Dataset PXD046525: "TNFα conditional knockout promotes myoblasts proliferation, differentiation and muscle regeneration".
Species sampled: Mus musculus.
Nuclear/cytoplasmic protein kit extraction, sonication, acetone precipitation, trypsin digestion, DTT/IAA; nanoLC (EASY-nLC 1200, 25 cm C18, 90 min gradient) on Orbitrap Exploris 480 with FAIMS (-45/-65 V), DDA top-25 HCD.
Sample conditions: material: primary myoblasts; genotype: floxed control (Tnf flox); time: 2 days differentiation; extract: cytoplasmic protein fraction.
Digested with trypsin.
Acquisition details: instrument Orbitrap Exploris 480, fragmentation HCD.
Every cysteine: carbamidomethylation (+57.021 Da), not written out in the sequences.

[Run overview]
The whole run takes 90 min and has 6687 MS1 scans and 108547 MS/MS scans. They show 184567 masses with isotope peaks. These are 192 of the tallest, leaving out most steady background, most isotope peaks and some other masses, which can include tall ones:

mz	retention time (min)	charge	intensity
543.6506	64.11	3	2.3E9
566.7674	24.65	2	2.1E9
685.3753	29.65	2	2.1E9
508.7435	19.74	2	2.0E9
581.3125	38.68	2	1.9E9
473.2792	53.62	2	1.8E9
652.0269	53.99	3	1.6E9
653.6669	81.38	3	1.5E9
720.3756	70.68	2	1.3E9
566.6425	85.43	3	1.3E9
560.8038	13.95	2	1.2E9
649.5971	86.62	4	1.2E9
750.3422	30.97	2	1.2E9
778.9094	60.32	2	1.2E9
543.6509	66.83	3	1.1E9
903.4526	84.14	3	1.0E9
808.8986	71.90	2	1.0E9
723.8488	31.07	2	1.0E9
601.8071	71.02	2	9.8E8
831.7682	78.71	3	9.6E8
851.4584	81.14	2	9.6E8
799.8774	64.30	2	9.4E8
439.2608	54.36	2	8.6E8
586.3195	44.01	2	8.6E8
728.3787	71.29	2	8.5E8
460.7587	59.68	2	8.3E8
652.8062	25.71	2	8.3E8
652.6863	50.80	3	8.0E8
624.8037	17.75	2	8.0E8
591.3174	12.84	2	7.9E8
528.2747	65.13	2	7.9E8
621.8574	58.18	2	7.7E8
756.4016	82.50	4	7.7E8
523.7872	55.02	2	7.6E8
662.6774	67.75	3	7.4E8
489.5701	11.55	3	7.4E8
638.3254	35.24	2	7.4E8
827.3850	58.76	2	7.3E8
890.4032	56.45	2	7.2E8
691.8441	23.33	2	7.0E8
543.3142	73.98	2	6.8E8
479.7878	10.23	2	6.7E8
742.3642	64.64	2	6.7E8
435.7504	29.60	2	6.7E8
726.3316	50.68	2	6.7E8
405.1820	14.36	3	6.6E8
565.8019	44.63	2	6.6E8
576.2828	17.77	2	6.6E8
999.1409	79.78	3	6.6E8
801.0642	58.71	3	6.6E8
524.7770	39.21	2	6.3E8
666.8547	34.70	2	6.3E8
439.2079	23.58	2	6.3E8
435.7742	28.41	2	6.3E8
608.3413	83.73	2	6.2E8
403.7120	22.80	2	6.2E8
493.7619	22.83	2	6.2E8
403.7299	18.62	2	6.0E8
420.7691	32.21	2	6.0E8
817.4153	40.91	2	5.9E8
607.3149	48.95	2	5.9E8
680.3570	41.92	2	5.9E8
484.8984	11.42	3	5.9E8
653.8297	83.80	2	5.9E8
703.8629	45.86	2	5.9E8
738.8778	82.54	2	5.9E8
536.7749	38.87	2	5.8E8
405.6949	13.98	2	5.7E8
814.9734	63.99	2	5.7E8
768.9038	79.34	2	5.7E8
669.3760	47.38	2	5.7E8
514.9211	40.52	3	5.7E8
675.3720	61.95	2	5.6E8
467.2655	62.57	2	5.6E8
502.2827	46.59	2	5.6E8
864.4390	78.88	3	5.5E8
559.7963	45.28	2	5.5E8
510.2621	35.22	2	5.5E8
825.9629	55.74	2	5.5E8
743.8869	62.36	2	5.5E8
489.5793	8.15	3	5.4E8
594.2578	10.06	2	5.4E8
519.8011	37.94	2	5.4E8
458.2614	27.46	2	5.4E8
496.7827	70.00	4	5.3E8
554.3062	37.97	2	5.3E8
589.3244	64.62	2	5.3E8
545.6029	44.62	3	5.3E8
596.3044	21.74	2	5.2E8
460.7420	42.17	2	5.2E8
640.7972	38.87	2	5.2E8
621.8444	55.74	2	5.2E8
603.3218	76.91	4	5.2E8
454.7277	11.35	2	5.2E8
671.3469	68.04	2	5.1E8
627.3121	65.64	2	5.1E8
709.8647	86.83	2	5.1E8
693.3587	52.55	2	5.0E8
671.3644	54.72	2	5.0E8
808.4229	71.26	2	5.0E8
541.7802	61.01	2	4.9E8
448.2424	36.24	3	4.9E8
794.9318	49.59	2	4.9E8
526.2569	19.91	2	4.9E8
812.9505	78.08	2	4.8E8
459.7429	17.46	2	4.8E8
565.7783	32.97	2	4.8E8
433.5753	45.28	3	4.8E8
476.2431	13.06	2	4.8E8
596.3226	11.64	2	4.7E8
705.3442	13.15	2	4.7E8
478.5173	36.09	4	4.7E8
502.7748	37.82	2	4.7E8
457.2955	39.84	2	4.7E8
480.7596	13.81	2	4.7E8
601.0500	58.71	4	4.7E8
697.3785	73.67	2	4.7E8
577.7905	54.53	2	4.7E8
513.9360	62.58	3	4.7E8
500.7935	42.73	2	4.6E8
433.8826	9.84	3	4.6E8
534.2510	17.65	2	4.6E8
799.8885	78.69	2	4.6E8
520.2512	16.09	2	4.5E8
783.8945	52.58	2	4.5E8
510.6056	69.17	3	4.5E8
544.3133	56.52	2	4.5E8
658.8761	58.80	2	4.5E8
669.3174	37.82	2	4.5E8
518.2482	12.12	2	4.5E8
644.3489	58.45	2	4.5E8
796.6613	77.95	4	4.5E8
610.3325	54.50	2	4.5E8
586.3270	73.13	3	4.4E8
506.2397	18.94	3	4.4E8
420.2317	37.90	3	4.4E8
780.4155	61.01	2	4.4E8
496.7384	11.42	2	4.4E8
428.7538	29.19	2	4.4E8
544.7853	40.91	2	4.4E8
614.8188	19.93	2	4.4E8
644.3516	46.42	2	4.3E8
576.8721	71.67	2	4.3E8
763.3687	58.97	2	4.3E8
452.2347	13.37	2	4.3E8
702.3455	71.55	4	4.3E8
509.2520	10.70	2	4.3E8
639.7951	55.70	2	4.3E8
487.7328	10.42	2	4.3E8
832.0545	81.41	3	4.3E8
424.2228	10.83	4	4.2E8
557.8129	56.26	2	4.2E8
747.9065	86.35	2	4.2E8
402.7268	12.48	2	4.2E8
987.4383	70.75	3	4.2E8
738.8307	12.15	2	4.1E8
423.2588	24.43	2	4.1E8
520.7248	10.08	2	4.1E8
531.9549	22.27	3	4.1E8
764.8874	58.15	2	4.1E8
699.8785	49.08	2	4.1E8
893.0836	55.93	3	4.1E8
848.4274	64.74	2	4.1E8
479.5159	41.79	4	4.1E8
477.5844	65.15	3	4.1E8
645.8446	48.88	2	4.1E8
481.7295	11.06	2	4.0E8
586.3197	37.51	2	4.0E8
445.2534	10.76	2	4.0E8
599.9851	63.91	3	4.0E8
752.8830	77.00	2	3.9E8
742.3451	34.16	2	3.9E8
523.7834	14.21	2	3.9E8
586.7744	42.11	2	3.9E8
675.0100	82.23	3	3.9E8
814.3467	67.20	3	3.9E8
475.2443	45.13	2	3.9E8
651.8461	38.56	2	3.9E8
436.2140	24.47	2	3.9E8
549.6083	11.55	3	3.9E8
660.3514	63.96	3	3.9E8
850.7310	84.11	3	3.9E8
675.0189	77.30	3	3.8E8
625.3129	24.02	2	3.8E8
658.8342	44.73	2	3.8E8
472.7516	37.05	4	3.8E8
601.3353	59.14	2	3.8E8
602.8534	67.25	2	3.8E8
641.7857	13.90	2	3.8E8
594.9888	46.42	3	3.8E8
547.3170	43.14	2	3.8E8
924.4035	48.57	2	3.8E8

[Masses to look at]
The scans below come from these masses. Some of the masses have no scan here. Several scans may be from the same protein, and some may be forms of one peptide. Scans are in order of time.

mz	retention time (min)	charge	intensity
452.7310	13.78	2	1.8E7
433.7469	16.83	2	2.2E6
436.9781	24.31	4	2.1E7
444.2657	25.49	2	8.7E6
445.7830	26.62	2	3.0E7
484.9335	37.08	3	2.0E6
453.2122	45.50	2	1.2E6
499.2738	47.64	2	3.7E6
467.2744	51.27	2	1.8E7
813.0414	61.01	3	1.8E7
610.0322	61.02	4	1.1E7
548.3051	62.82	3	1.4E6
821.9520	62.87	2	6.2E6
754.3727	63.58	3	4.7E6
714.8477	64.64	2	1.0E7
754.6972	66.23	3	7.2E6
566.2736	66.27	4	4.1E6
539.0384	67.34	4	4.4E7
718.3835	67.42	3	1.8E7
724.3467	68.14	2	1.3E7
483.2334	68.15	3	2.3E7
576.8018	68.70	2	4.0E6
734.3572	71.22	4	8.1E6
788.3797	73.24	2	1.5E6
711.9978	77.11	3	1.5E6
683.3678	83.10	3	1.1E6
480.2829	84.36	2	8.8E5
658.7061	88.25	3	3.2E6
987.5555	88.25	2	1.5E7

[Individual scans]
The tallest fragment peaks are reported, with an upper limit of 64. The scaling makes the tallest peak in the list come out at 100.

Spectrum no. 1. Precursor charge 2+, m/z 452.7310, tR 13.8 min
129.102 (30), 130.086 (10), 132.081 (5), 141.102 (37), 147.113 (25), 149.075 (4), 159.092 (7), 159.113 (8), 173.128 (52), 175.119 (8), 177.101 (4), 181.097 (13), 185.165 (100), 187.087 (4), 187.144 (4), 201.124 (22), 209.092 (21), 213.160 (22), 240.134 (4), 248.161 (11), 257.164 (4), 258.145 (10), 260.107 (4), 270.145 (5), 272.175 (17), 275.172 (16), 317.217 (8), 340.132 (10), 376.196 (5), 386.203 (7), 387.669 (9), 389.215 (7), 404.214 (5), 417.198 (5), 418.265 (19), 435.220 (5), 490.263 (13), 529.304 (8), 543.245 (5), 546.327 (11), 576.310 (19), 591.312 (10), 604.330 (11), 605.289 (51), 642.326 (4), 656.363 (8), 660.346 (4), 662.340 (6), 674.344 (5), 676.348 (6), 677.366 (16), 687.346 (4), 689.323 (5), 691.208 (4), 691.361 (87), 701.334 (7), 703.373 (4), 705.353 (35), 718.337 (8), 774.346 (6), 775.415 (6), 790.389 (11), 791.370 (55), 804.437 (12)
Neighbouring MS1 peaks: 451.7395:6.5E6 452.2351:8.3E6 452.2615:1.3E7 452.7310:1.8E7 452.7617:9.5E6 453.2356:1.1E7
Ranked matches:
#1 IWDTNQK	99%
Peak annotations: 791.370: y6, 605.289: y5, 129.102: y1-H2O, 147.113: y1, 272.175: a2, 275.172: y2, 490.263: y4, 258.145: y2-NH3, 130.086: y1-NH3, 389.215: y3, 159.092: Imm-W, 774.346: y6-NH3
Further peaks fit a co-eluting peptide: EPMQTGIK [z=2] - 317.217: y3, 418.265: y4, 546.327: y5, 677.366: y6

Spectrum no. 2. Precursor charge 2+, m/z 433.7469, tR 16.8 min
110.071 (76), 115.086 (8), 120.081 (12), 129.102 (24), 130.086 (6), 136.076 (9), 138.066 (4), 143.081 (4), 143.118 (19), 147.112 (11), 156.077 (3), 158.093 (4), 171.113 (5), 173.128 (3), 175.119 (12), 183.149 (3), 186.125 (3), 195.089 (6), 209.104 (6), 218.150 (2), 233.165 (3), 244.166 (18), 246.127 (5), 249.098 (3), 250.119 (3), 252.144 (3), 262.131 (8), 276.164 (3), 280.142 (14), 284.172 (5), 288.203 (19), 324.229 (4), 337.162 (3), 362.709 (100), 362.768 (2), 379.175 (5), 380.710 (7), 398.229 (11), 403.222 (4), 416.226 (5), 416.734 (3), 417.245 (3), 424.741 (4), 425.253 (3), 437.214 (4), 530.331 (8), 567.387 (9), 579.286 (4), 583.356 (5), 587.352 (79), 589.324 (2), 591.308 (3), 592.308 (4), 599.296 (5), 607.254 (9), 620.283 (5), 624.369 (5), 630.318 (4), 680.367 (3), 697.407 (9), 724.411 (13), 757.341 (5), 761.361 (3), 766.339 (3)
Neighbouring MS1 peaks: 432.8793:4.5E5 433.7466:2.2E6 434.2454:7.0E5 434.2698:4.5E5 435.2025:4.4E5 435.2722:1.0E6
Ranked matches:
#1 AAHGLELR	99%
Peak annotations: 362.709: y6(2+), 587.352: y5, 110.071: Imm-H, 288.203: y2, 143.118: int(GL-CO), 280.142: b3, 724.411: y6, 175.119: y1, 398.229: y7(2+), 115.086: a2, 530.331: y4, 262.131: b3-H2O, 209.104: int(AH), 195.089: int(HG), 171.113: int(GL), 158.093: y1-NH3, 437.214: int(HGLE), 143.081: b2, 579.286: b6, 424.741: prec-H2O(2+), 417.245: y3, 252.144: a3, 337.162: b4

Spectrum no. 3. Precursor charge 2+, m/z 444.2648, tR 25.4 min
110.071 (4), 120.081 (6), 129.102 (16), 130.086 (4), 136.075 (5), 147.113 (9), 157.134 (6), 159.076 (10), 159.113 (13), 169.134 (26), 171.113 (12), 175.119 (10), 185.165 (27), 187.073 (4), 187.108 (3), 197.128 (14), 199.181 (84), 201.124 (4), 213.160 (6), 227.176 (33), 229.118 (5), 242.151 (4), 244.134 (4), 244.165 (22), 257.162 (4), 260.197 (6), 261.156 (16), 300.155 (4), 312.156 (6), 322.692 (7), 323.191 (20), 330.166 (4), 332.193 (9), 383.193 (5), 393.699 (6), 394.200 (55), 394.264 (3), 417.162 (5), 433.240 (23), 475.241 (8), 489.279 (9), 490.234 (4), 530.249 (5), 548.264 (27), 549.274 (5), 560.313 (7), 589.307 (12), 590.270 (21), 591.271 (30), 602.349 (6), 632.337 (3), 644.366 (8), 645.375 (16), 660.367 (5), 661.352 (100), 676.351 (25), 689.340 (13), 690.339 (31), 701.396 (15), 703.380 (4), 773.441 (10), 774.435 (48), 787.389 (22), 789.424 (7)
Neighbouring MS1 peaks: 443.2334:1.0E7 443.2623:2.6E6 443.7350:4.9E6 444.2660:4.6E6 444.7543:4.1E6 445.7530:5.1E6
Ranked matches:
#1 ILLDTANK	99%
Peak annotations: 661.352: y6, 199.181: a2, 774.435: y7, 227.176: b2, 548.264: y5, 433.240: y4, 261.156: y2, 129.102: y1-H2O, 147.113: y1, 332.193: y3, 312.156: int(LDT-H2O), 130.086: y1-NH3, 330.166: int(LDT)

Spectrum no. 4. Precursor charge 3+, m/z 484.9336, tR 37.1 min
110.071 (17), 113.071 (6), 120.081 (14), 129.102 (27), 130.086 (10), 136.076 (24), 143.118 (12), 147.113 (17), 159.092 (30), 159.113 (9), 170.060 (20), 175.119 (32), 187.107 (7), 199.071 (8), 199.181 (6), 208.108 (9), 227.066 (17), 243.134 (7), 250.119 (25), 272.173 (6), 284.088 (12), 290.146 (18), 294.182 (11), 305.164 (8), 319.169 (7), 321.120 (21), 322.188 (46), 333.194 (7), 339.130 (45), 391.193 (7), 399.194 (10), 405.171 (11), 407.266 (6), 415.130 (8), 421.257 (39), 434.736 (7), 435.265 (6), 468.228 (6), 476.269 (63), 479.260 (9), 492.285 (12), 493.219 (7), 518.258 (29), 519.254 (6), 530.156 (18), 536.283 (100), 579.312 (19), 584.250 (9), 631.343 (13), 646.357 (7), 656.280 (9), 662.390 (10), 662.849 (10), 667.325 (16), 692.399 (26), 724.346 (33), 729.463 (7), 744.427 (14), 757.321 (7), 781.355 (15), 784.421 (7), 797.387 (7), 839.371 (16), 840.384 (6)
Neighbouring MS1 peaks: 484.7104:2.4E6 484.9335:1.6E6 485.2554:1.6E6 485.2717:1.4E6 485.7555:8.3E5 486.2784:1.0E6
Ranked matches:
#1 KLEEHAVEALWK	90%
Peak annotations: 159.092: Imm-W, 129.102: y1-H2O, 147.113: y1, 110.071: Imm-H, 130.086: y1-NH3, 662.849: y11(2+), 479.260: prec-NH3(3+), 646.357: y5, 333.194: y2, 319.169: b5(2+)

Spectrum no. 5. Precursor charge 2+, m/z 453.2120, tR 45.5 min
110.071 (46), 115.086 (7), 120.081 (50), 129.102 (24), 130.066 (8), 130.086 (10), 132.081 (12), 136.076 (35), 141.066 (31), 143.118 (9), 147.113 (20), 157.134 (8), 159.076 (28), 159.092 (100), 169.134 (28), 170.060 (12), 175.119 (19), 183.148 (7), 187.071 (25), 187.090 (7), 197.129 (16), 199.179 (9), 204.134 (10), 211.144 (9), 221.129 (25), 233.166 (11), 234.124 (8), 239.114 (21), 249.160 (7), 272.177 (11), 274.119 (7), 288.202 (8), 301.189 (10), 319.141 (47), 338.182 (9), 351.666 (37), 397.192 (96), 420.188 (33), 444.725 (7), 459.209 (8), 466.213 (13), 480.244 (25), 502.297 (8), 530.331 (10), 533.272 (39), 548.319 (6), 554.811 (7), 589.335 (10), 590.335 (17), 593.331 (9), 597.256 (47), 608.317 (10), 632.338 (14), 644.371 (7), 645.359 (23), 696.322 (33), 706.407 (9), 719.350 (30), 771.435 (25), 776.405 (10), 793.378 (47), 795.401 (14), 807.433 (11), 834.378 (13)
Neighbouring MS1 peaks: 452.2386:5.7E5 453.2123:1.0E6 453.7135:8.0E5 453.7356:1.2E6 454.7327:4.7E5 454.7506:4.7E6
Ranked matches:
#1 ADWLTHY	98%
Peak annotations: 159.092: Imm-W, 319.141: y2, 110.071: Imm-H, 533.272: y4, 136.076: Imm-Y, 420.188: y3, 719.350: y5, 159.076: a2, 187.071: b2, 834.378: y6

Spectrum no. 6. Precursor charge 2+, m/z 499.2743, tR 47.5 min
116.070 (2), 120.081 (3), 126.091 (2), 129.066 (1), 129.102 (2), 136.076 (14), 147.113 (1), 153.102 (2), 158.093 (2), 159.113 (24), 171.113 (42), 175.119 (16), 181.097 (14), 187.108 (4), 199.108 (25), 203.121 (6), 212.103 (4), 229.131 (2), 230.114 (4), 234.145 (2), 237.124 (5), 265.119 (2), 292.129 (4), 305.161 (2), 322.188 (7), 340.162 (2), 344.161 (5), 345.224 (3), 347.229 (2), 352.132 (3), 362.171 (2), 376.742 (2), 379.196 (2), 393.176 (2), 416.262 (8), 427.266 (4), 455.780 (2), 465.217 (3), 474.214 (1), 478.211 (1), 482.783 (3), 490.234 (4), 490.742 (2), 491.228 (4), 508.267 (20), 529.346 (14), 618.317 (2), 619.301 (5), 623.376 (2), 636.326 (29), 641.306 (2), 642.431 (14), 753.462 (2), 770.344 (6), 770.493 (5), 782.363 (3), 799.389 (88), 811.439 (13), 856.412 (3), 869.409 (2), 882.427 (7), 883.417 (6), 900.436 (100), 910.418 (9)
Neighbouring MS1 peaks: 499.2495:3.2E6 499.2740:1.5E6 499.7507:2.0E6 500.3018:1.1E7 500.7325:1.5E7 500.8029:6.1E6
Ranked matches:
#1 SVGMYLISK	65%
Peak annotations: 159.113: a2, 136.076: Imm-Y, 811.439: y7, 187.108: b2, 623.376: y5, 234.145: y2, 347.229: y3, 129.102: y1-H2O, 147.113: y1

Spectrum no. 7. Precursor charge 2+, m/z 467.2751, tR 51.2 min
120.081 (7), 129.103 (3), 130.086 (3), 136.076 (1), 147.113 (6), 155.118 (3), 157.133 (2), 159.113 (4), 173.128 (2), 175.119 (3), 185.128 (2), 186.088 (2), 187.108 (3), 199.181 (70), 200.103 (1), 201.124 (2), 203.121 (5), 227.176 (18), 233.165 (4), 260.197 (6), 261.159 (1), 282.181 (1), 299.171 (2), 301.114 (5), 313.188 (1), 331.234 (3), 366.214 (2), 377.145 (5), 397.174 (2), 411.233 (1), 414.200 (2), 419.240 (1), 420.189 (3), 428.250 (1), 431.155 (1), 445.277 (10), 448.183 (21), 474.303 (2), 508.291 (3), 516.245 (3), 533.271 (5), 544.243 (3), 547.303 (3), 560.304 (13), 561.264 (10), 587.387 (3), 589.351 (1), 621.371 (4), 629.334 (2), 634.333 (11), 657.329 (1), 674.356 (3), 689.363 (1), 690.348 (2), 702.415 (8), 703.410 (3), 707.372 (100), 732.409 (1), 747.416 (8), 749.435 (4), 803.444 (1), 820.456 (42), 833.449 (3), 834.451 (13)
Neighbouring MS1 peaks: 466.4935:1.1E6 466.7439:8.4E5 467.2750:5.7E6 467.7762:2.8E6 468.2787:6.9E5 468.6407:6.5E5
Ranked matches:
#1 ILFDNAIK	99%
Peak annotations: 707.372: y6, 199.181: a2, 820.456: y7, 448.183: int(FDNA), 227.176: b2, 560.304: y5, 445.277: y4, 120.081: Imm-F, 260.197: y2, 147.113: y1, 301.114: int(DNA), 377.145: int(FDN), 233.165: int(LF-CO), 331.234: y3, 129.103: y1-H2O, 674.356: b6, 130.086: y1-NH3, 299.171: int(NAI), 414.200: int(DNAI), 185.128: int(AI), 157.133: int(AI-CO), 186.088: int(NA), 690.348: y6-NH3, 657.329: b6-NH3, 689.363: y6-H2O, 261.159: int(LF), 428.250: y4-NH3

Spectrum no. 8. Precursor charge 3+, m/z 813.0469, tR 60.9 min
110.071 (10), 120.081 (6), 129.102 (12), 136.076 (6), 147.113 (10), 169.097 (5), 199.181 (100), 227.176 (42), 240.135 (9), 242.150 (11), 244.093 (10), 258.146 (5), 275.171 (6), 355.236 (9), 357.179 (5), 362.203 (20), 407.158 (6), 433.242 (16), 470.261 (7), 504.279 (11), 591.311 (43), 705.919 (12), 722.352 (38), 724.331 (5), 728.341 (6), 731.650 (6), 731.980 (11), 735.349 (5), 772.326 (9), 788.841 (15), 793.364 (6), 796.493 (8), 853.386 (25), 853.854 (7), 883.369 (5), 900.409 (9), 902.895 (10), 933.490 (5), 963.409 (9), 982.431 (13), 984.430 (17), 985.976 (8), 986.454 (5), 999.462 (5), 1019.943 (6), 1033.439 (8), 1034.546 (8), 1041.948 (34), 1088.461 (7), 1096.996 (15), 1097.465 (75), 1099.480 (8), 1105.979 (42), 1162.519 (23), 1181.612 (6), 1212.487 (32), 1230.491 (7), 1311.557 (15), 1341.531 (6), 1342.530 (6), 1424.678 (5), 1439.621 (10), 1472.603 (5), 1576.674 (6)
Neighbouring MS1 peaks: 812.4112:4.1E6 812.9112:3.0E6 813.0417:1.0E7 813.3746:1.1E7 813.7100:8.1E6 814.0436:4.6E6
Ranked matches:
#1 ILQDYVEHQVDDEMMSAASQK	90%
Peak annotations: 199.181: a2, 1097.465: y10, 591.311: y6, 1105.979: y19(2+), 227.176: b2, 722.352: y7, 1041.948: y18(2+), 1212.487: y11, 853.386: y8, 1162.519: y20(2+), 362.203: y3, 984.430: y17(2+), 433.242: y4, 788.841: y14(2+), 1311.557: y12, 982.431: y9, 129.102: y1-H2O, 504.279: y5, 242.150: int(LQ), 244.093: int(QD), 110.071: Imm-H, 1439.621: y13, 147.113: y1, 902.895: y16(2+), 355.236: b3, 1033.439: y18-NH3(2+), 470.261: b4, 728.341: b12(2+), 407.158: int(QDY), 275.171: y2, 136.076: Imm-Y, 1576.674: y14, 357.179: int(LQD), 258.146: y2-NH3

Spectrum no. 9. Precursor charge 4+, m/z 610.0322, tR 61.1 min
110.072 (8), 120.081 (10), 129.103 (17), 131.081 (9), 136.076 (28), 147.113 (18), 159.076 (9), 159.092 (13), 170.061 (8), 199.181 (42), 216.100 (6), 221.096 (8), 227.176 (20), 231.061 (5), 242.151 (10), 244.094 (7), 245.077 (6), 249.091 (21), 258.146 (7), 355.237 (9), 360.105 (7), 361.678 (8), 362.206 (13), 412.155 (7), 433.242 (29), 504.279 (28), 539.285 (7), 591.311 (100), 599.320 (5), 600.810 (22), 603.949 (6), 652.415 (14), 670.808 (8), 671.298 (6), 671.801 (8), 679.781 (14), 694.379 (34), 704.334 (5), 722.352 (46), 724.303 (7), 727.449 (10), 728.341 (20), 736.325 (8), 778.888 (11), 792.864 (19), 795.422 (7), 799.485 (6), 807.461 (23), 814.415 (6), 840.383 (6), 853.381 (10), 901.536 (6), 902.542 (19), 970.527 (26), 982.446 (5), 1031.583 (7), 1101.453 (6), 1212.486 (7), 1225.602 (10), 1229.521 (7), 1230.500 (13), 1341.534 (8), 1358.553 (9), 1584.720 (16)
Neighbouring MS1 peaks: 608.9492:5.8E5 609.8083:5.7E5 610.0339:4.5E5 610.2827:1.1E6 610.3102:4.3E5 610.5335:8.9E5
Same neutral mass as scan 8, in a different charge state and at about the same time. Recurring here: that scan's y3, y4, y5, y6, y7, y8, y9 and y11.
Ranked matches:
#1 ILQDYVEHQVDDEMMSAASQK	99%
Peak annotations: 591.311: y6, 722.352: y7, 199.181: a2, 433.242: y4, 136.076: Imm-Y, 504.279: y5, 227.176: b2, 728.341: b12(2+), 792.864: b13(2+), 147.113: y1, 129.103: y1-H2O, 1584.720: b13, 362.206: y3, 242.151: int(LQ), 853.381: y8, 131.081: int(SA-CO), 159.076: int(SA), 355.237: b3, 110.072: Imm-H, 361.678: y7(2+), 360.105: int(DDE), 1212.486: y11, 258.146: y2-NH3, 244.094: int(QD), 245.077: int(DE), 216.100: int(SQ), 704.334: y7-H2O, 231.061: int(DD), 982.446: y9
Further peaks fit a co-eluting peptide: M(ox)TYIGEIFTK [z=2] - 249.091: b2, 412.155: b3, 694.379: y6, 807.461: y7, 970.527: y8

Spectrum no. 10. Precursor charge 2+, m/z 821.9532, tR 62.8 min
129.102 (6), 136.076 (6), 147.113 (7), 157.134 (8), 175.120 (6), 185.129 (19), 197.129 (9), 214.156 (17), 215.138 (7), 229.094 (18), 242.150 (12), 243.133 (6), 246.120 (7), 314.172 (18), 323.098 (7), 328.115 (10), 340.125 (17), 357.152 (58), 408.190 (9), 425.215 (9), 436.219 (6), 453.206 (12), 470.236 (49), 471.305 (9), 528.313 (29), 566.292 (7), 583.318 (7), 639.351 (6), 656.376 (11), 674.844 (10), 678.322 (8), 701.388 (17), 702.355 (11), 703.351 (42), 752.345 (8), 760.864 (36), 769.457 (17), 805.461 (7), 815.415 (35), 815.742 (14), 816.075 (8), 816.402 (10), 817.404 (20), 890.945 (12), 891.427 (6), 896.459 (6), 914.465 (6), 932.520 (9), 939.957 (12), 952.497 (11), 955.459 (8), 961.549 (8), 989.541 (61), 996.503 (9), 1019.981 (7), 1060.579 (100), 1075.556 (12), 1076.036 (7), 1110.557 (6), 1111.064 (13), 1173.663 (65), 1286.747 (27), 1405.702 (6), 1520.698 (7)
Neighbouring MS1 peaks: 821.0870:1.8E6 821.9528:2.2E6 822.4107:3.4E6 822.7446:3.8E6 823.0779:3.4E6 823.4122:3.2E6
Ranked matches:
#1 NNQLIAGYLQGPNIK	99%
Peak annotations: 1060.579: y10, 1173.663: y11, 989.541: y9, 357.152: b3, 470.236: b4, 528.313: y5, 1286.747: y12, 185.129: int(IA), 229.094: b2, 769.457: y7, 340.125: b3-NH3, 214.156: int(QL-CO), 242.150: int(QL), 453.206: b4-NH3, 656.376: y6, 932.520: y8, 157.134: int(IA-CO), 566.292: b5-NH3, 583.318: b5, 147.113: y1, 129.102: y1-H2O, 136.076: Imm-Y, 639.351: y6-NH3

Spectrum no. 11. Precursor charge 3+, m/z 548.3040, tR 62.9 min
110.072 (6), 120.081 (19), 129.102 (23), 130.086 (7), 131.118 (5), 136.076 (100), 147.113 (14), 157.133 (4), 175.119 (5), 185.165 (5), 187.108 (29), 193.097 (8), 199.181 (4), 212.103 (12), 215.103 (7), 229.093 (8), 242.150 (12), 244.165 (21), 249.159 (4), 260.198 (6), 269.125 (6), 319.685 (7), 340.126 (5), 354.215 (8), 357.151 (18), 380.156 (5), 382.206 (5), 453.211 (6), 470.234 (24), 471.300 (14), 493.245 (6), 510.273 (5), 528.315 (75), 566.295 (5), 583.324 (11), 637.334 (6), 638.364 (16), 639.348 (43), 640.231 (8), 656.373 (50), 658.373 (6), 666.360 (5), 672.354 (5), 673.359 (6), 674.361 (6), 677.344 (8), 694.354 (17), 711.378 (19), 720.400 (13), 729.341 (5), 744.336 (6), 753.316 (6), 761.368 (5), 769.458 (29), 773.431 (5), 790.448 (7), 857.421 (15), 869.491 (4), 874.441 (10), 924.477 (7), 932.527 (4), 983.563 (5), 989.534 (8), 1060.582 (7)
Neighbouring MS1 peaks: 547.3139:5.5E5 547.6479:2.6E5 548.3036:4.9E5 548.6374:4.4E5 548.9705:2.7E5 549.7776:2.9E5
Same neutral mass as scan 10, in a different charge state and at about the same time. The peaks in common include that scan's b5, y1, y5, y6, y7, y8, y9 and y10.
Ranked matches:
#1 NNQLIAGYLQGPNIK	99%
Peak annotations: 136.076: Imm-Y, 528.315: y5, 656.373: y6, 639.348: y6-NH3, 769.458: y7, 470.234: b4, 129.102: y1-H2O, 711.378: b7, 357.151: b3, 694.354: b7-NH3, 857.421: b8-NH3, 471.300: y4, 147.113: y1, 242.150: int(QL), 212.103: int(PN), 583.324: b5, 874.441: b8, 989.534: y9, 229.093: b2, 1060.582: y10, 130.086: y1-NH3, 453.211: b4-NH3, 269.125: int(GPN), 260.198: y2, 637.334: b6-NH3, 340.126: b3-NH3, 566.295: b5-NH3, 382.206: int(GPNI), 932.527: y8

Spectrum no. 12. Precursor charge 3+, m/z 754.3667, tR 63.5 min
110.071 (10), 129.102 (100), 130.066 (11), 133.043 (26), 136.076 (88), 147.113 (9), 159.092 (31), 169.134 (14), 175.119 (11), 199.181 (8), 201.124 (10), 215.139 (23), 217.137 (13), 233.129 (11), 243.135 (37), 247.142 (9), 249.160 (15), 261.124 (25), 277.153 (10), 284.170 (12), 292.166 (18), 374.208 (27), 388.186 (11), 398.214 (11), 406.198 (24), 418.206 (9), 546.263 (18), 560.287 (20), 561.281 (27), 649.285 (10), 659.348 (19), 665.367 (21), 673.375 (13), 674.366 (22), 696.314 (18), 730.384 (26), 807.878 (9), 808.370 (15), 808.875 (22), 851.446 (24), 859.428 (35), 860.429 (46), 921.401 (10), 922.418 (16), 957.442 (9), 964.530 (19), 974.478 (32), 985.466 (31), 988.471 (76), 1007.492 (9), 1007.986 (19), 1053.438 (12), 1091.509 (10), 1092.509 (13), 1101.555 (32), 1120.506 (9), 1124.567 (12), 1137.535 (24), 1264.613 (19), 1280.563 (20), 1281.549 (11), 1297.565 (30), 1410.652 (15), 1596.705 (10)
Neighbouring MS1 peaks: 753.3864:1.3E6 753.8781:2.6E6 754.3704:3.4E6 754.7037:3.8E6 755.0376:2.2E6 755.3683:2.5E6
Ranked matches:
#1 KYPYLWLCYNGEIYNHK	99%
Peak annotations: 129.102: y1-H2O, 136.076: Imm-Y, 860.429: y7, 974.478: y8, 985.466: y15(2+), 159.092: Imm-W, 1297.565: y10, 561.281: y4, 374.208: int(PYL), 133.043: Imm-C(cam), 1137.535: y9, 851.446: b6, 674.366: y5, 665.367: b5, 560.287: int(PYLW), 964.530: b7, 292.166: b2, 1410.652: y11, 673.375: int(PYLWL), 1124.567: b8, 284.170: y2, 398.214: y3, 649.285: y10(2+), 110.071: Imm-H, 1120.506: y9-NH3, 957.442: y8-NH3, 147.113: y1
Further peaks fit a co-eluting peptide: ELYIEEALQNER [z=2] - 175.119: y1, 243.135: b2, 406.198: b3, 418.206: y3, 546.263: y4, 659.348: y5, 730.384: y6, 859.428: y7, 988.471: y8, 1101.555: y9, 1264.613: y10

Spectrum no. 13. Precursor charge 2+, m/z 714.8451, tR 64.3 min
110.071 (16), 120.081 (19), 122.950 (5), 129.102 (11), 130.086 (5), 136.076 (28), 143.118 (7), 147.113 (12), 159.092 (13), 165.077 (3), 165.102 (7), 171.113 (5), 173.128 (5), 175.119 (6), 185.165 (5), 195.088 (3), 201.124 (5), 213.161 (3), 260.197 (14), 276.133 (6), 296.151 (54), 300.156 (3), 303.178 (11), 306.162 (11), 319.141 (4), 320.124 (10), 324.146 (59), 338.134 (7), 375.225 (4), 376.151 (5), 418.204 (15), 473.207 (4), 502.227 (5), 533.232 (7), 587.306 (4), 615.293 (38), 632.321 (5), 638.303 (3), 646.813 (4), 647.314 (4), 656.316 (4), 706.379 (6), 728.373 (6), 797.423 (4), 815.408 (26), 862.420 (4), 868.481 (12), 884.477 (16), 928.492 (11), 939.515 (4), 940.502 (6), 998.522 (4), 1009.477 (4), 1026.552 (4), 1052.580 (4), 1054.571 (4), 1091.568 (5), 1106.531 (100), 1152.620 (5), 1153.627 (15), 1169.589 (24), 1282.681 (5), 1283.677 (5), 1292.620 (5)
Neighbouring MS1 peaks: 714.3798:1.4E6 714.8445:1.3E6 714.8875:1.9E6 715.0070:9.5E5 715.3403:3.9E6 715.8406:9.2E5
Ranked matches:
#1 SSYYLSLPPDMR	99%
Peak annotations: 615.293: y5, 136.076: Imm-Y, 815.408: y7, 306.162: y2, 928.492: y8, 320.124: b3-H2O, 338.134: b3, 728.373: y6, 175.119: y1

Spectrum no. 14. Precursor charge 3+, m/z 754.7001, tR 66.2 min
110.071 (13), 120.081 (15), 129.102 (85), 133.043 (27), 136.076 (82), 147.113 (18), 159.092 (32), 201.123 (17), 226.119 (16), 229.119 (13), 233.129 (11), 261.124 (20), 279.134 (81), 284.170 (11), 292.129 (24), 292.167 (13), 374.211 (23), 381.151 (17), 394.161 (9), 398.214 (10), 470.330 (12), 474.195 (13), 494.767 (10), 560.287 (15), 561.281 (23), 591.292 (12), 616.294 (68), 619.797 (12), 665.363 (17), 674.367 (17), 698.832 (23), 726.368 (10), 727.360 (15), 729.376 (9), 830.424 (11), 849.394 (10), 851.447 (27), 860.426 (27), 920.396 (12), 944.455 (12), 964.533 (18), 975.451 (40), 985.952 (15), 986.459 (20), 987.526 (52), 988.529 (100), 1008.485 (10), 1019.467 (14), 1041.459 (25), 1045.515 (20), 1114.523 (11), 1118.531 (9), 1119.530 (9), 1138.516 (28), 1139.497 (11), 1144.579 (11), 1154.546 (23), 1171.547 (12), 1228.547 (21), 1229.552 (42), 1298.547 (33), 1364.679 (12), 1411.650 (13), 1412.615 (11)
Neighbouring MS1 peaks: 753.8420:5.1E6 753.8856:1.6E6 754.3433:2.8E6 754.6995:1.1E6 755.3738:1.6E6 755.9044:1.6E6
Relative to scan 12, this peptide measures about 1.00 Da heavier. Recurring here: scan 12's b6, b7, y1, y2, y3, y4, y5 and y7. Moved by the same mass, divided by the ion's charge: that scan's y9 to 1138.516, y10 to 1298.547, y11 to 1411.650, y15(2+) to 985.952.
Ranked matches:
#1 KYPYLWLCYN(deam)GEIYNHK	90%
Peak annotations: 129.102: y1-H2O, 136.076: Imm-Y, 975.451: y8, 1298.547: y10, 159.092: Imm-W, 1138.516: y9, 133.043: Imm-C(cam), 851.447: b6, 860.426: y7, 561.281: y4, 986.459: y15(2+) iso1, 964.533: b7, 147.113: y1, 674.367: y5, 665.363: b5, 560.287: int(PYLW), 985.952: y15(2+), 1411.650: y11, 292.167: b2, 110.071: Imm-H, 284.170: y2, 398.214: y3

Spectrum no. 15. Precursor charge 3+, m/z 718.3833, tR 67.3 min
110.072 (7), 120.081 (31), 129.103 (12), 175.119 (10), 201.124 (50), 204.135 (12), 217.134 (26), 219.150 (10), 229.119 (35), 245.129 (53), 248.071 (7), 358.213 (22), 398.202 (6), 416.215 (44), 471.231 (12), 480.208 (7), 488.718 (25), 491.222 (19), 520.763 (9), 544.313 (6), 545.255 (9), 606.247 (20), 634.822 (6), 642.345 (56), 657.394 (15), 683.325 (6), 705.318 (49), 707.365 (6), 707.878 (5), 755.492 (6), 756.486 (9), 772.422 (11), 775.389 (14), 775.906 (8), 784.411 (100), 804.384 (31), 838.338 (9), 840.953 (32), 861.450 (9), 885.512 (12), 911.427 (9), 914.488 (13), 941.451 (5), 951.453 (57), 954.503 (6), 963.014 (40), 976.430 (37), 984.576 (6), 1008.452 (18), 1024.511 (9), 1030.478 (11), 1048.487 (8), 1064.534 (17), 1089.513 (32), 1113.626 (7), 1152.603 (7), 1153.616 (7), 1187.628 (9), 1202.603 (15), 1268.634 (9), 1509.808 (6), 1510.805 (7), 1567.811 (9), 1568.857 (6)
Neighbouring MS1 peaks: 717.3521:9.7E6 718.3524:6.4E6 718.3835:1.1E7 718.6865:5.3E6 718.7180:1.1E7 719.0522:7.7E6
Ranked matches:
#1 VEPFLPGHYEVLDLKPN(deam)GK	90%
Peak annotations: 784.411: y14(2+), 642.345: y17(3+), 245.129: int(PF), 201.124: a2, 416.215: y4, 963.014: y17(2+), 229.119: b2, 840.953: y15(2+), 120.081: Imm-F, 217.134: int(PF-CO), 358.213: int(PFL), 657.394: y6, 914.488: y16(2+), 129.103: y1-H2O, 885.512: y8, 204.135: y2, 772.422: y7, 1268.634: b11, 1567.811: y14, 520.763: b9(2+), 1113.626: y10, 110.072: Imm-H, 398.202: y4-H2O, 984.576: y9, 954.503: y17-NH3(2+), 634.822: b11(2+), 544.313: y5

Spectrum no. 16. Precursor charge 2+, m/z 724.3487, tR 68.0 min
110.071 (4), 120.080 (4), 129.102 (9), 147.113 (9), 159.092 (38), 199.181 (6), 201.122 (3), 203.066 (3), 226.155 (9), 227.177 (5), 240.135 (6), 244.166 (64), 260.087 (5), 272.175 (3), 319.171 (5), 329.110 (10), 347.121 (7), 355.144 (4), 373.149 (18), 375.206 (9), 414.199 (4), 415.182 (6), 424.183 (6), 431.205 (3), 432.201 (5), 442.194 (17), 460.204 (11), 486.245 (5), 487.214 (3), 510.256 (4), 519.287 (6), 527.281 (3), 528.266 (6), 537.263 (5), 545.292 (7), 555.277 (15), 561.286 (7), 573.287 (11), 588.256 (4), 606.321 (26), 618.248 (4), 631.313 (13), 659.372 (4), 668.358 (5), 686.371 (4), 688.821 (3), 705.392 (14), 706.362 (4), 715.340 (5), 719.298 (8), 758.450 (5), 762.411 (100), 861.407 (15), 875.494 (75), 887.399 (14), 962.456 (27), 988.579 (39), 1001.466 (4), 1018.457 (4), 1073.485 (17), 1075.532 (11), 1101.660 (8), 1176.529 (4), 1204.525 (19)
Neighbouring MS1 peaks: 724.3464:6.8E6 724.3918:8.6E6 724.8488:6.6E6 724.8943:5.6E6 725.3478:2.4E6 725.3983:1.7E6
Relative to scan 5, this peptide measures about 542.27 Da heavier. Moved by the same mass: scan 5's y2 to 861.407 (y6 here), y3 to 962.456 (y7 here), y4 to 1075.532 (y8 here).
Ranked matches:
#1 ADWLTHYWMPK	99%
Peak annotations: 244.166: y2, 159.092: Imm-W, 962.456: y7, 1204.525: b9, 373.149: b3, 1073.485: b8, 861.407: y6, 887.399: b7, 631.313: y9(2+), 1075.532: y8, 375.206: y3, 129.102: y1-H2O, 147.113: y1, 226.155: y2-H2O, 561.286: y4, 415.182: int(WMP), 715.340: prec-H2O(2+), 618.248: int(HYWM), 110.071: Imm-H, 588.256: int(THYW), 355.144: b3-H2O, 1176.529: a9, 431.205: y6(2+), 688.821: y10(2+)

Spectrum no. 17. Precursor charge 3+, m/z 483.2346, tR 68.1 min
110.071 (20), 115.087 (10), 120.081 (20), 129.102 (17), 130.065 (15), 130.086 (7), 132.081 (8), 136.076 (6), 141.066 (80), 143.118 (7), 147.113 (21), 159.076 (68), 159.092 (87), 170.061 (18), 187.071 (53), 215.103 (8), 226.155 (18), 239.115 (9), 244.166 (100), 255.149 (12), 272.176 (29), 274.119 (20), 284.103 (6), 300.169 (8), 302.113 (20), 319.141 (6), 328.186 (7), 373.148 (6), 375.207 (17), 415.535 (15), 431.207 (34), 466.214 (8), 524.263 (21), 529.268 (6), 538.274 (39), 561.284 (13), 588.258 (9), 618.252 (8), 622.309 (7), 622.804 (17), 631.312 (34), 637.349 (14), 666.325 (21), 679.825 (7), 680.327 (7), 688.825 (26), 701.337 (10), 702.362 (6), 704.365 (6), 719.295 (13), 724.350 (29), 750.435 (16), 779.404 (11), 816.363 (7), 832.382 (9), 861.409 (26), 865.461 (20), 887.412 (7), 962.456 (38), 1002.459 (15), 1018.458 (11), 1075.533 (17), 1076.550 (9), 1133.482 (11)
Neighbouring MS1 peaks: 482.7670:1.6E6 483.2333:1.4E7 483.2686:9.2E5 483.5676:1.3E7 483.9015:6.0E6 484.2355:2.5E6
Same neutral mass as scan 16, in a different charge state and at about the same time. Shared peaks include scan 16's y3, y4, y6, y6(2+), y7, y8, y9(2+) and y10(2+).
Ranked matches:
#1 ADWLTHYWMPK	99%
Peak annotations: 244.166: y2, 159.092: Imm-W, 159.076: a2, 187.071: b2, 538.274: y8(2+), 962.456: y7, 431.207: y6(2+), 631.312: y9(2+), 272.176: int(WL-CO), 724.350: b6, 861.409: y6, 688.825: y10(2+), 147.113: y1, 274.119: int(DW-CO), 302.113: int(DW), 110.071: Imm-H, 226.155: y2-H2O, 129.102: y1-H2O, 1075.533: y8, 375.207: y3, 622.804: y9-NH3(2+), 561.284: y4, 239.115: int(TH), 588.258: int(THYW), 618.252: int(HYWM), 300.169: int(WL), 680.327: y10-H2O(2+) iso1, 679.825: y10-H2O(2+), 622.309: y9-H2O(2+), 130.086: y1-NH3, 887.412: b7, 373.148: b3, 136.076: Imm-Y, 529.268: y8-H2O(2+)

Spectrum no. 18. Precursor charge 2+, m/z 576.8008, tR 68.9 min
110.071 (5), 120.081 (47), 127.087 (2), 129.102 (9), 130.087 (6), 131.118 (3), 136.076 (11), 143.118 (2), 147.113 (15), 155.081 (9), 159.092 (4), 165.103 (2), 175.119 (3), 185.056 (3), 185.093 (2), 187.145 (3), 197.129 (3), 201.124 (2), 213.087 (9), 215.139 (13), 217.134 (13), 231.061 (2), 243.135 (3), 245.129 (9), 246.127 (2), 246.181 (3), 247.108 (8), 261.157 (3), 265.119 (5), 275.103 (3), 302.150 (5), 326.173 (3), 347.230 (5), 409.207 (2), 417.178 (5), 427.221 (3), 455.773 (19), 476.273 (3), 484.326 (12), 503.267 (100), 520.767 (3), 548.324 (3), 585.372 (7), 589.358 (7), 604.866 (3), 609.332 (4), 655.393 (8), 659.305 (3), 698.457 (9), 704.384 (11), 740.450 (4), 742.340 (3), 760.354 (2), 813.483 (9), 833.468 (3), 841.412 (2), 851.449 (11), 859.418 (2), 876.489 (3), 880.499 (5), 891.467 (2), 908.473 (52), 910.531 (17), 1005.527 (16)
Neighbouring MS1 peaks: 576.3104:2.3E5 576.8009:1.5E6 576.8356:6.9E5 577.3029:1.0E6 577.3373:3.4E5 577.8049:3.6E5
Ranked matches:
#1 FPGFDLETVK	99%
Peak annotations: 503.267: y9(2+), 908.473: y8, 120.081: Imm-F, 1005.527: y9, 147.113: y1, 217.134: a2, 215.139: int(LE-CO), 851.449: y7, 704.384: y6, 155.081: int(PG), 245.129: b2, 129.102: y1-H2O, 589.358: y5, 130.087: y1-NH3, 417.178: int(PGFD), 347.230: y3, 302.150: b3, 659.305: int(PGFDLE), 246.181: y2, 243.135: int(LE), 476.273: y4, 201.124: int(TV), 127.087: int(PG-CO)

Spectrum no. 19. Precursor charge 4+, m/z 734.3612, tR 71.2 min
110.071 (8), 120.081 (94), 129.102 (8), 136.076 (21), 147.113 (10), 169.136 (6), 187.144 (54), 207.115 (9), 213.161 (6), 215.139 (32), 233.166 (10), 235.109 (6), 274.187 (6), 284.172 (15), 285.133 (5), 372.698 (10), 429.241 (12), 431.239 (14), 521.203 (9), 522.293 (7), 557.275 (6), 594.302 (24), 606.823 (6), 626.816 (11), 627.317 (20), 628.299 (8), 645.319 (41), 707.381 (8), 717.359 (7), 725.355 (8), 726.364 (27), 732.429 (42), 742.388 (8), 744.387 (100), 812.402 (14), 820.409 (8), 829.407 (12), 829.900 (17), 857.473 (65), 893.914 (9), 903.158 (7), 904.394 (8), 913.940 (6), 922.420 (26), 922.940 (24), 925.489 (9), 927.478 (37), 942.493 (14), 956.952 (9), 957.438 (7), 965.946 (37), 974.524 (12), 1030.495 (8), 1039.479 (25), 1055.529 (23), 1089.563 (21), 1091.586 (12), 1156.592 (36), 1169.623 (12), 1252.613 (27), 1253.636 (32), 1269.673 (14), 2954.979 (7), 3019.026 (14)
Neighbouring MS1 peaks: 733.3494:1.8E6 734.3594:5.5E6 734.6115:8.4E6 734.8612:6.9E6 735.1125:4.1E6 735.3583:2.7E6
Ranked matches:
#1 KNTDSVVIFSGEGSDELTQGYIYFHK	99%
Peak annotations: 744.387: b7, 120.081: Imm-F, 857.473: b8, 187.144: int(LT-CO), 645.319: b6, 927.478: y7, 965.946: y17(2+), 1156.592: y9, 215.139: int(LT), 1252.613: b23(2+), 922.420: y16(2+), 1039.479: y18(2+), 594.302: y4, 1055.529: y8, 136.076: Imm-Y, 627.317: b6-H2O, 284.172: y2, 1269.673: y10, 431.239: y3, 829.407: y14(2+), 1091.586: b10, 429.241: b8(2+), 626.816: y10-NH3(2+), 147.113: y1, 372.698: b7(2+), 893.914: y15(2+), 956.952: y17-H2O(2+), 207.115: int(FS-CO), 628.299: b6-NH3, 110.071: Imm-H, 129.102: y1-H2O, 707.381: y5, 957.438: y17-NH3(2+), 213.161: int(VI), 235.109: int(FS), 285.133: int(FH)

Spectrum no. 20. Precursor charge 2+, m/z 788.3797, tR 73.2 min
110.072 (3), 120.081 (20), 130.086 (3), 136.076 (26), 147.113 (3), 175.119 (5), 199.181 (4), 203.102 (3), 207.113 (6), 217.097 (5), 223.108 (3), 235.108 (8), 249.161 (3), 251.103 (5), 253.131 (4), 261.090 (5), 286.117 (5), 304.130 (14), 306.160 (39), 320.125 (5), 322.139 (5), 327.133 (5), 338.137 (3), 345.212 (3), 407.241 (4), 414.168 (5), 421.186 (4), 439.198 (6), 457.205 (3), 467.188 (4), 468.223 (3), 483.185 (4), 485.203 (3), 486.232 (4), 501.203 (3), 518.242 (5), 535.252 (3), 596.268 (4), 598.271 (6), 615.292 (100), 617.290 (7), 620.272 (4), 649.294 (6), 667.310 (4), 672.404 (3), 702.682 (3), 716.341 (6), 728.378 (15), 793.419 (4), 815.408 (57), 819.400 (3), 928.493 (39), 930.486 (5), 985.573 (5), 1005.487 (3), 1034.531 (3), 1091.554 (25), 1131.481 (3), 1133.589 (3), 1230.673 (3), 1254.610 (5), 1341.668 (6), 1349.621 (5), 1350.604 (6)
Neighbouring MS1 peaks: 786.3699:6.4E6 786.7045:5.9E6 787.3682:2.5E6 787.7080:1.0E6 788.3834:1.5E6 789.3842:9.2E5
Compared with scan 13, this peptide measures about 147.07 Da heavier. Shared peaks include that scan's y1, y2, y5, y6, y7 and y8. Moved by the same mass: that scan's b3 to 485.203 (b4 here).
Ranked matches:
#1 FSSYYLSLPPDMR	99%
Peak annotations: 615.292: y5, 815.408: y7, 306.160: y2, 928.493: y8, 136.076: Imm-Y, 1091.554: y9, 120.081: Imm-F, 728.378: y6, 304.130: b3-H2O, 235.108: b2, 598.271: y5-NH3, 207.113: a2, 327.133: int(YY), 217.097: b2-H2O, 414.168: int(SYY), 320.125: int(SSY-H2O), 518.242: y4, 251.103: int(SY), 175.119: y1, 1254.610: y10, 322.139: b3, 467.188: b4-H2O, 421.186: y3, 457.205: a4, 338.137: int(SSY), 223.108: int(SY-CO), 485.203: b4

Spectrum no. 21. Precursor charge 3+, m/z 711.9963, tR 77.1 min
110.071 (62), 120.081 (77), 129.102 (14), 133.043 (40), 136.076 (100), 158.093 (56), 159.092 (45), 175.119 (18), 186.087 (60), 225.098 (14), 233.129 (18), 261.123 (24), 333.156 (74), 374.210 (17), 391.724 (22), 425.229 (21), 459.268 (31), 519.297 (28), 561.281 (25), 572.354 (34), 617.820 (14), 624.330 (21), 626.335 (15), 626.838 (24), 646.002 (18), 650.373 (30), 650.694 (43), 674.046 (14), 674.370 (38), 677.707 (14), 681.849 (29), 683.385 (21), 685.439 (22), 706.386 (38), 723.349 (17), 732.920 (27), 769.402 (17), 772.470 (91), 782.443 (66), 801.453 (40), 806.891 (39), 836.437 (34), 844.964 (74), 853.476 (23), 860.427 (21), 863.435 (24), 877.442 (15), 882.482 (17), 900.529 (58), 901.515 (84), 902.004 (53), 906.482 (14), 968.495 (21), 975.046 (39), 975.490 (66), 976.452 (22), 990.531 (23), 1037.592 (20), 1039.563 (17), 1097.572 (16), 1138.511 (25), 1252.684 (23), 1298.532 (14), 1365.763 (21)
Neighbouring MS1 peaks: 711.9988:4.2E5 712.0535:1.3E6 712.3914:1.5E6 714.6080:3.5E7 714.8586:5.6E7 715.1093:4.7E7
Relative to scan 14, this peptide measures about 128.11 Da lighter. Shared peaks include scan 14's y4, y5, y7, y9 and y10. Shifted by that mass: that scan's b6 to 723.349 (b5 here), b7 to 836.437 (b6 here).
Ranked matches:
#1 YPYLWLCYN(deam)GEIYNHK	75%
Peak annotations: 136.076: Imm-Y, 110.071: Imm-H, 159.092: Imm-W, 133.043: Imm-C(cam), 674.370: y5, 836.437: b6, 561.281: y4, 1138.511: y9, 261.123: b2, 860.427: y7, 233.129: a2, 723.349: b5, 129.102: y1-H2O, 1298.532: y10

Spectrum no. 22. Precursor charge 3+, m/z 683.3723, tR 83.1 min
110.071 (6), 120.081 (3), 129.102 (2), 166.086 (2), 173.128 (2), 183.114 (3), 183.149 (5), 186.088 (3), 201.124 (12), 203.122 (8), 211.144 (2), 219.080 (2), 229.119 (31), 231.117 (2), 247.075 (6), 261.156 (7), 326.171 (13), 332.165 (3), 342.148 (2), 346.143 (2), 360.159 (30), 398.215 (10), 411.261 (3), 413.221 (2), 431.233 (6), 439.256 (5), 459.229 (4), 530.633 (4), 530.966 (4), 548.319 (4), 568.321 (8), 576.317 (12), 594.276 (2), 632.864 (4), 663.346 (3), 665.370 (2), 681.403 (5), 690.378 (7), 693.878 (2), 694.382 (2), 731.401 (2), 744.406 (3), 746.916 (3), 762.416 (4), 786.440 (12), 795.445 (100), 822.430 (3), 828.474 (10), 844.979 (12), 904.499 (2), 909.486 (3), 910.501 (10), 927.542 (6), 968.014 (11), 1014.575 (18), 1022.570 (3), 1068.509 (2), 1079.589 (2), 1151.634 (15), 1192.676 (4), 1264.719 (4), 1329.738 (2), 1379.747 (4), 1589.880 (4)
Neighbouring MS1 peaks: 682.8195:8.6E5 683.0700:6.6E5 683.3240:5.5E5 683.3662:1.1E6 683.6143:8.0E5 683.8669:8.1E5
Ranked matches:
#1 IDMVPIDLHSVFLGIHGGK	99%
Peak annotations: 795.445: y15(2+), 229.119: b2, 360.159: b3, 1014.575: y10, 1151.634: y11, 326.171: int(PID), 201.124: a2, 576.317: y11(2+), 786.440: y15-H2O(2+), 844.979: y16(2+), 968.014: y18(2+), 398.215: y4, 910.501: y17(2+), 828.474: y8, 203.122: int(MV-CO), 568.321: y6, 690.378: y13(2+), 261.156: y3, 110.071: Imm-H, 247.075: int(DM), 431.233: a4, 927.542: y9, 439.256: int(PIDL), 183.149: int(PI-CO), 681.403: y7, 632.864: y12(2+), 1264.719: y12, 1589.880: y15, 1379.747: y13, 459.229: b4, 663.346: int(PIDLHS), 120.081: Imm-F, 746.916: y14(2+), 332.165: a3, 231.117: int(MV), 346.143: int(DMV), 219.080: int(DM-CO), 211.144: int(PI), 342.148: b3-H2O, 129.102: y1-H2O

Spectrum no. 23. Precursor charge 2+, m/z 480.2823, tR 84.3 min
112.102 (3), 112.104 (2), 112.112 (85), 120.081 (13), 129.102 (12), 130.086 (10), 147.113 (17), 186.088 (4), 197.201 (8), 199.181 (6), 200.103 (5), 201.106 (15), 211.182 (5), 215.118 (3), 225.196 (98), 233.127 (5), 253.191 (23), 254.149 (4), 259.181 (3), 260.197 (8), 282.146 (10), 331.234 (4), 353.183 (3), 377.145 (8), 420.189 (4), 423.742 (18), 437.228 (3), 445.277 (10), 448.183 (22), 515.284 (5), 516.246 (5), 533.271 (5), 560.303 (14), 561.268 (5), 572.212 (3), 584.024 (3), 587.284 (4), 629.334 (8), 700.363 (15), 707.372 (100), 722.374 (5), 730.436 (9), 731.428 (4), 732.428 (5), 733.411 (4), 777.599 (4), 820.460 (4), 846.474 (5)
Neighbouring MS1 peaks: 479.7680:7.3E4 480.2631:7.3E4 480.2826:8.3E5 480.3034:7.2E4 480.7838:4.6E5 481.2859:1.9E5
Against scan 7, the neutral mass is about 26.01 Da heavier. Recurring here: scan 7's y1, y2, y3, y4, y5, y6 and y7. Moved by the same mass: scan 7's b2 to 253.191, b6 to 700.363.
Ranked matches:
#1 (+26)-ILFDNAIK	80%
Peak annotations: 707.372: y6, 225.196: a2, 112.112: a1, 253.191: b2, 448.183: int(FDNA), 147.113: y1, 700.363: b6, 560.303: y5, 120.081: Imm-F, 129.102: y1-H2O, 130.086: y1-NH3, 445.277: y4, 377.145: int(FDN), 260.197: y2, 629.334: b5, 515.284: b4, 331.234: y3, 186.088: int(NA), 820.460: y7

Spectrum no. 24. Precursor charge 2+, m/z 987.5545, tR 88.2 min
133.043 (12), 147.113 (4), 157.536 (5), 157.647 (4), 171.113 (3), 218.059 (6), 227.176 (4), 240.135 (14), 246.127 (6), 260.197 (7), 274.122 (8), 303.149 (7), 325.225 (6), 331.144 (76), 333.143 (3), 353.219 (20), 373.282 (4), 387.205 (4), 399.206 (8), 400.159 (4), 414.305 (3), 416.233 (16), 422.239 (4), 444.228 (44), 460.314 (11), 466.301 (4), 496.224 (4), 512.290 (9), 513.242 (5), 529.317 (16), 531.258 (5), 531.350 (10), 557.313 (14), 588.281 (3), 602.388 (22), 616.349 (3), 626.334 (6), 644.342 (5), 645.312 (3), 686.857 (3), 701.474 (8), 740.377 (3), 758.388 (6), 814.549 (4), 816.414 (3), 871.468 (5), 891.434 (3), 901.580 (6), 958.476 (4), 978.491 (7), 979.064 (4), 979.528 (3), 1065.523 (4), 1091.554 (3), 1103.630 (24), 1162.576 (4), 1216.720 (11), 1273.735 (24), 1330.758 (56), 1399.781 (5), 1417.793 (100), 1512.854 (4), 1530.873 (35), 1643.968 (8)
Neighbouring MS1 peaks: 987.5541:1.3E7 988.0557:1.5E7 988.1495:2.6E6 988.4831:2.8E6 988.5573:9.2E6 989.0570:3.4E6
Ranked matches:
#1 IGCLLSGGLDSSLVAASLLK	99%
Peak annotations: 1417.793: y15, 331.144: b3, 1330.758: y14, 444.228: b4, 1530.873: y16, 1103.630: y11, 1273.735: y13, 602.388: y6, 416.233: a4, 529.317: a5, 557.313: b5, 133.043: Imm-C(cam), 460.314: y4, 1216.720: y12, 531.350: y5, 274.122: int(CL), 1643.968: y17, 303.149: a3, 260.197: y2, 218.059: int(GC), 758.388: b8, 246.127: int(CL-CO), 901.580: y9, 626.334: b6-H2O, 1399.781: y15-H2O, 644.342: b6, 871.468: b9, 227.176: int(LL), 147.113: y1, 814.549: y8, 373.282: y3, 1512.854: y16-H2O, 387.205: int(CLL), 616.349: a6, 171.113: b2, 740.377: b8-H2O

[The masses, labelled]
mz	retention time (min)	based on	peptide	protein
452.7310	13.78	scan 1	IWDTNQK	Il1rn
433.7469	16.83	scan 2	AAHGLELR	Asns
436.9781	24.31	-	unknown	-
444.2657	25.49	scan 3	ILLDTANK	Asns
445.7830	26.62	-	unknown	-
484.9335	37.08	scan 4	KLEEHAVEALWK	Tsc2
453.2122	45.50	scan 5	ADWLTHY	Asns
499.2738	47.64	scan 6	SVGMYLISK (uncertain)	Asns, if the peptide is right
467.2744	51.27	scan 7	ILFDNAIK	Asns
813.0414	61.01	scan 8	ILQDYVEHQVDDEMMSAASQK	Asns
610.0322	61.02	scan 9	ILQDYVEHQVDDEMMSAASQK	Asns
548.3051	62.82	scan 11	NNQLIAGYLQGPNIK	Il1rn
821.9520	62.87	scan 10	NNQLIAGYLQGPNIK	Il1rn
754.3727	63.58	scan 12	KYPYLWLCYNGEIYNHK	Asns
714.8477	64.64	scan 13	SSYYLSLPPDMR	Asns
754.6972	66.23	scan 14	KYPYLWLCYN(deam)GEIYNHK	Asns
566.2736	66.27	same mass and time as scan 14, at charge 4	KYPYLWLCYN(deam)GEIYNHK	Asns
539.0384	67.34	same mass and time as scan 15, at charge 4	VEPFLPGHYEVLDLKPN(deam)GK	Asns
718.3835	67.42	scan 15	VEPFLPGHYEVLDLKPN(deam)GK	Asns
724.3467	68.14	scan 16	ADWLTHYWMPK	Asns
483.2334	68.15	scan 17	ADWLTHYWMPK	Asns
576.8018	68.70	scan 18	FPGFDLETVK	Asns
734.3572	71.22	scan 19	KNTDSVVIFSGEGSDELTQGYIYFHK	Asns
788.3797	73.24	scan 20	FSSYYLSLPPDMR	Asns
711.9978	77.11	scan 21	YPYLWLCYN(deam)GEIYNHK (uncertain)	Asns, if the peptide is right
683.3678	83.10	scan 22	IDMVPIDLHSVFLGIHGGK	Il1rn
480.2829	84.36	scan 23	(+26)-ILFDNAIK (uncertain)	Asns, if the peptide is right
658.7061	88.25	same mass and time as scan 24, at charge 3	IGCLLSGGLDSSLVAASLLK	Asns
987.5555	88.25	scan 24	IGCLLSGGLDSSLVAASLLK	Asns

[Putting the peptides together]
- Scans 1, 10, 11 and 22: 3 peptides of Interleukin-1 receptor antagonist protein (Il1rn, P25085). These scans cover residues 41-47, 53-67 and 72-90 of its 178 residues.
- Scans 2, 3, 5, 7, 8, 9, 12, 13, 14, 15, 16, 17, 18, 19, 20 and 24: 13 peptides of Asparagine synthetase [glutamine-hydrolyzing] (Asns, Q61024). These scans cover residues 66-82, 124-131, 177-195, 223-232, 237-244, 253-272, 354-379, 410-417, 425-437, 484-504 and 530-540 of its 561 residues. Scans 6, 21 and 23 may belong here too.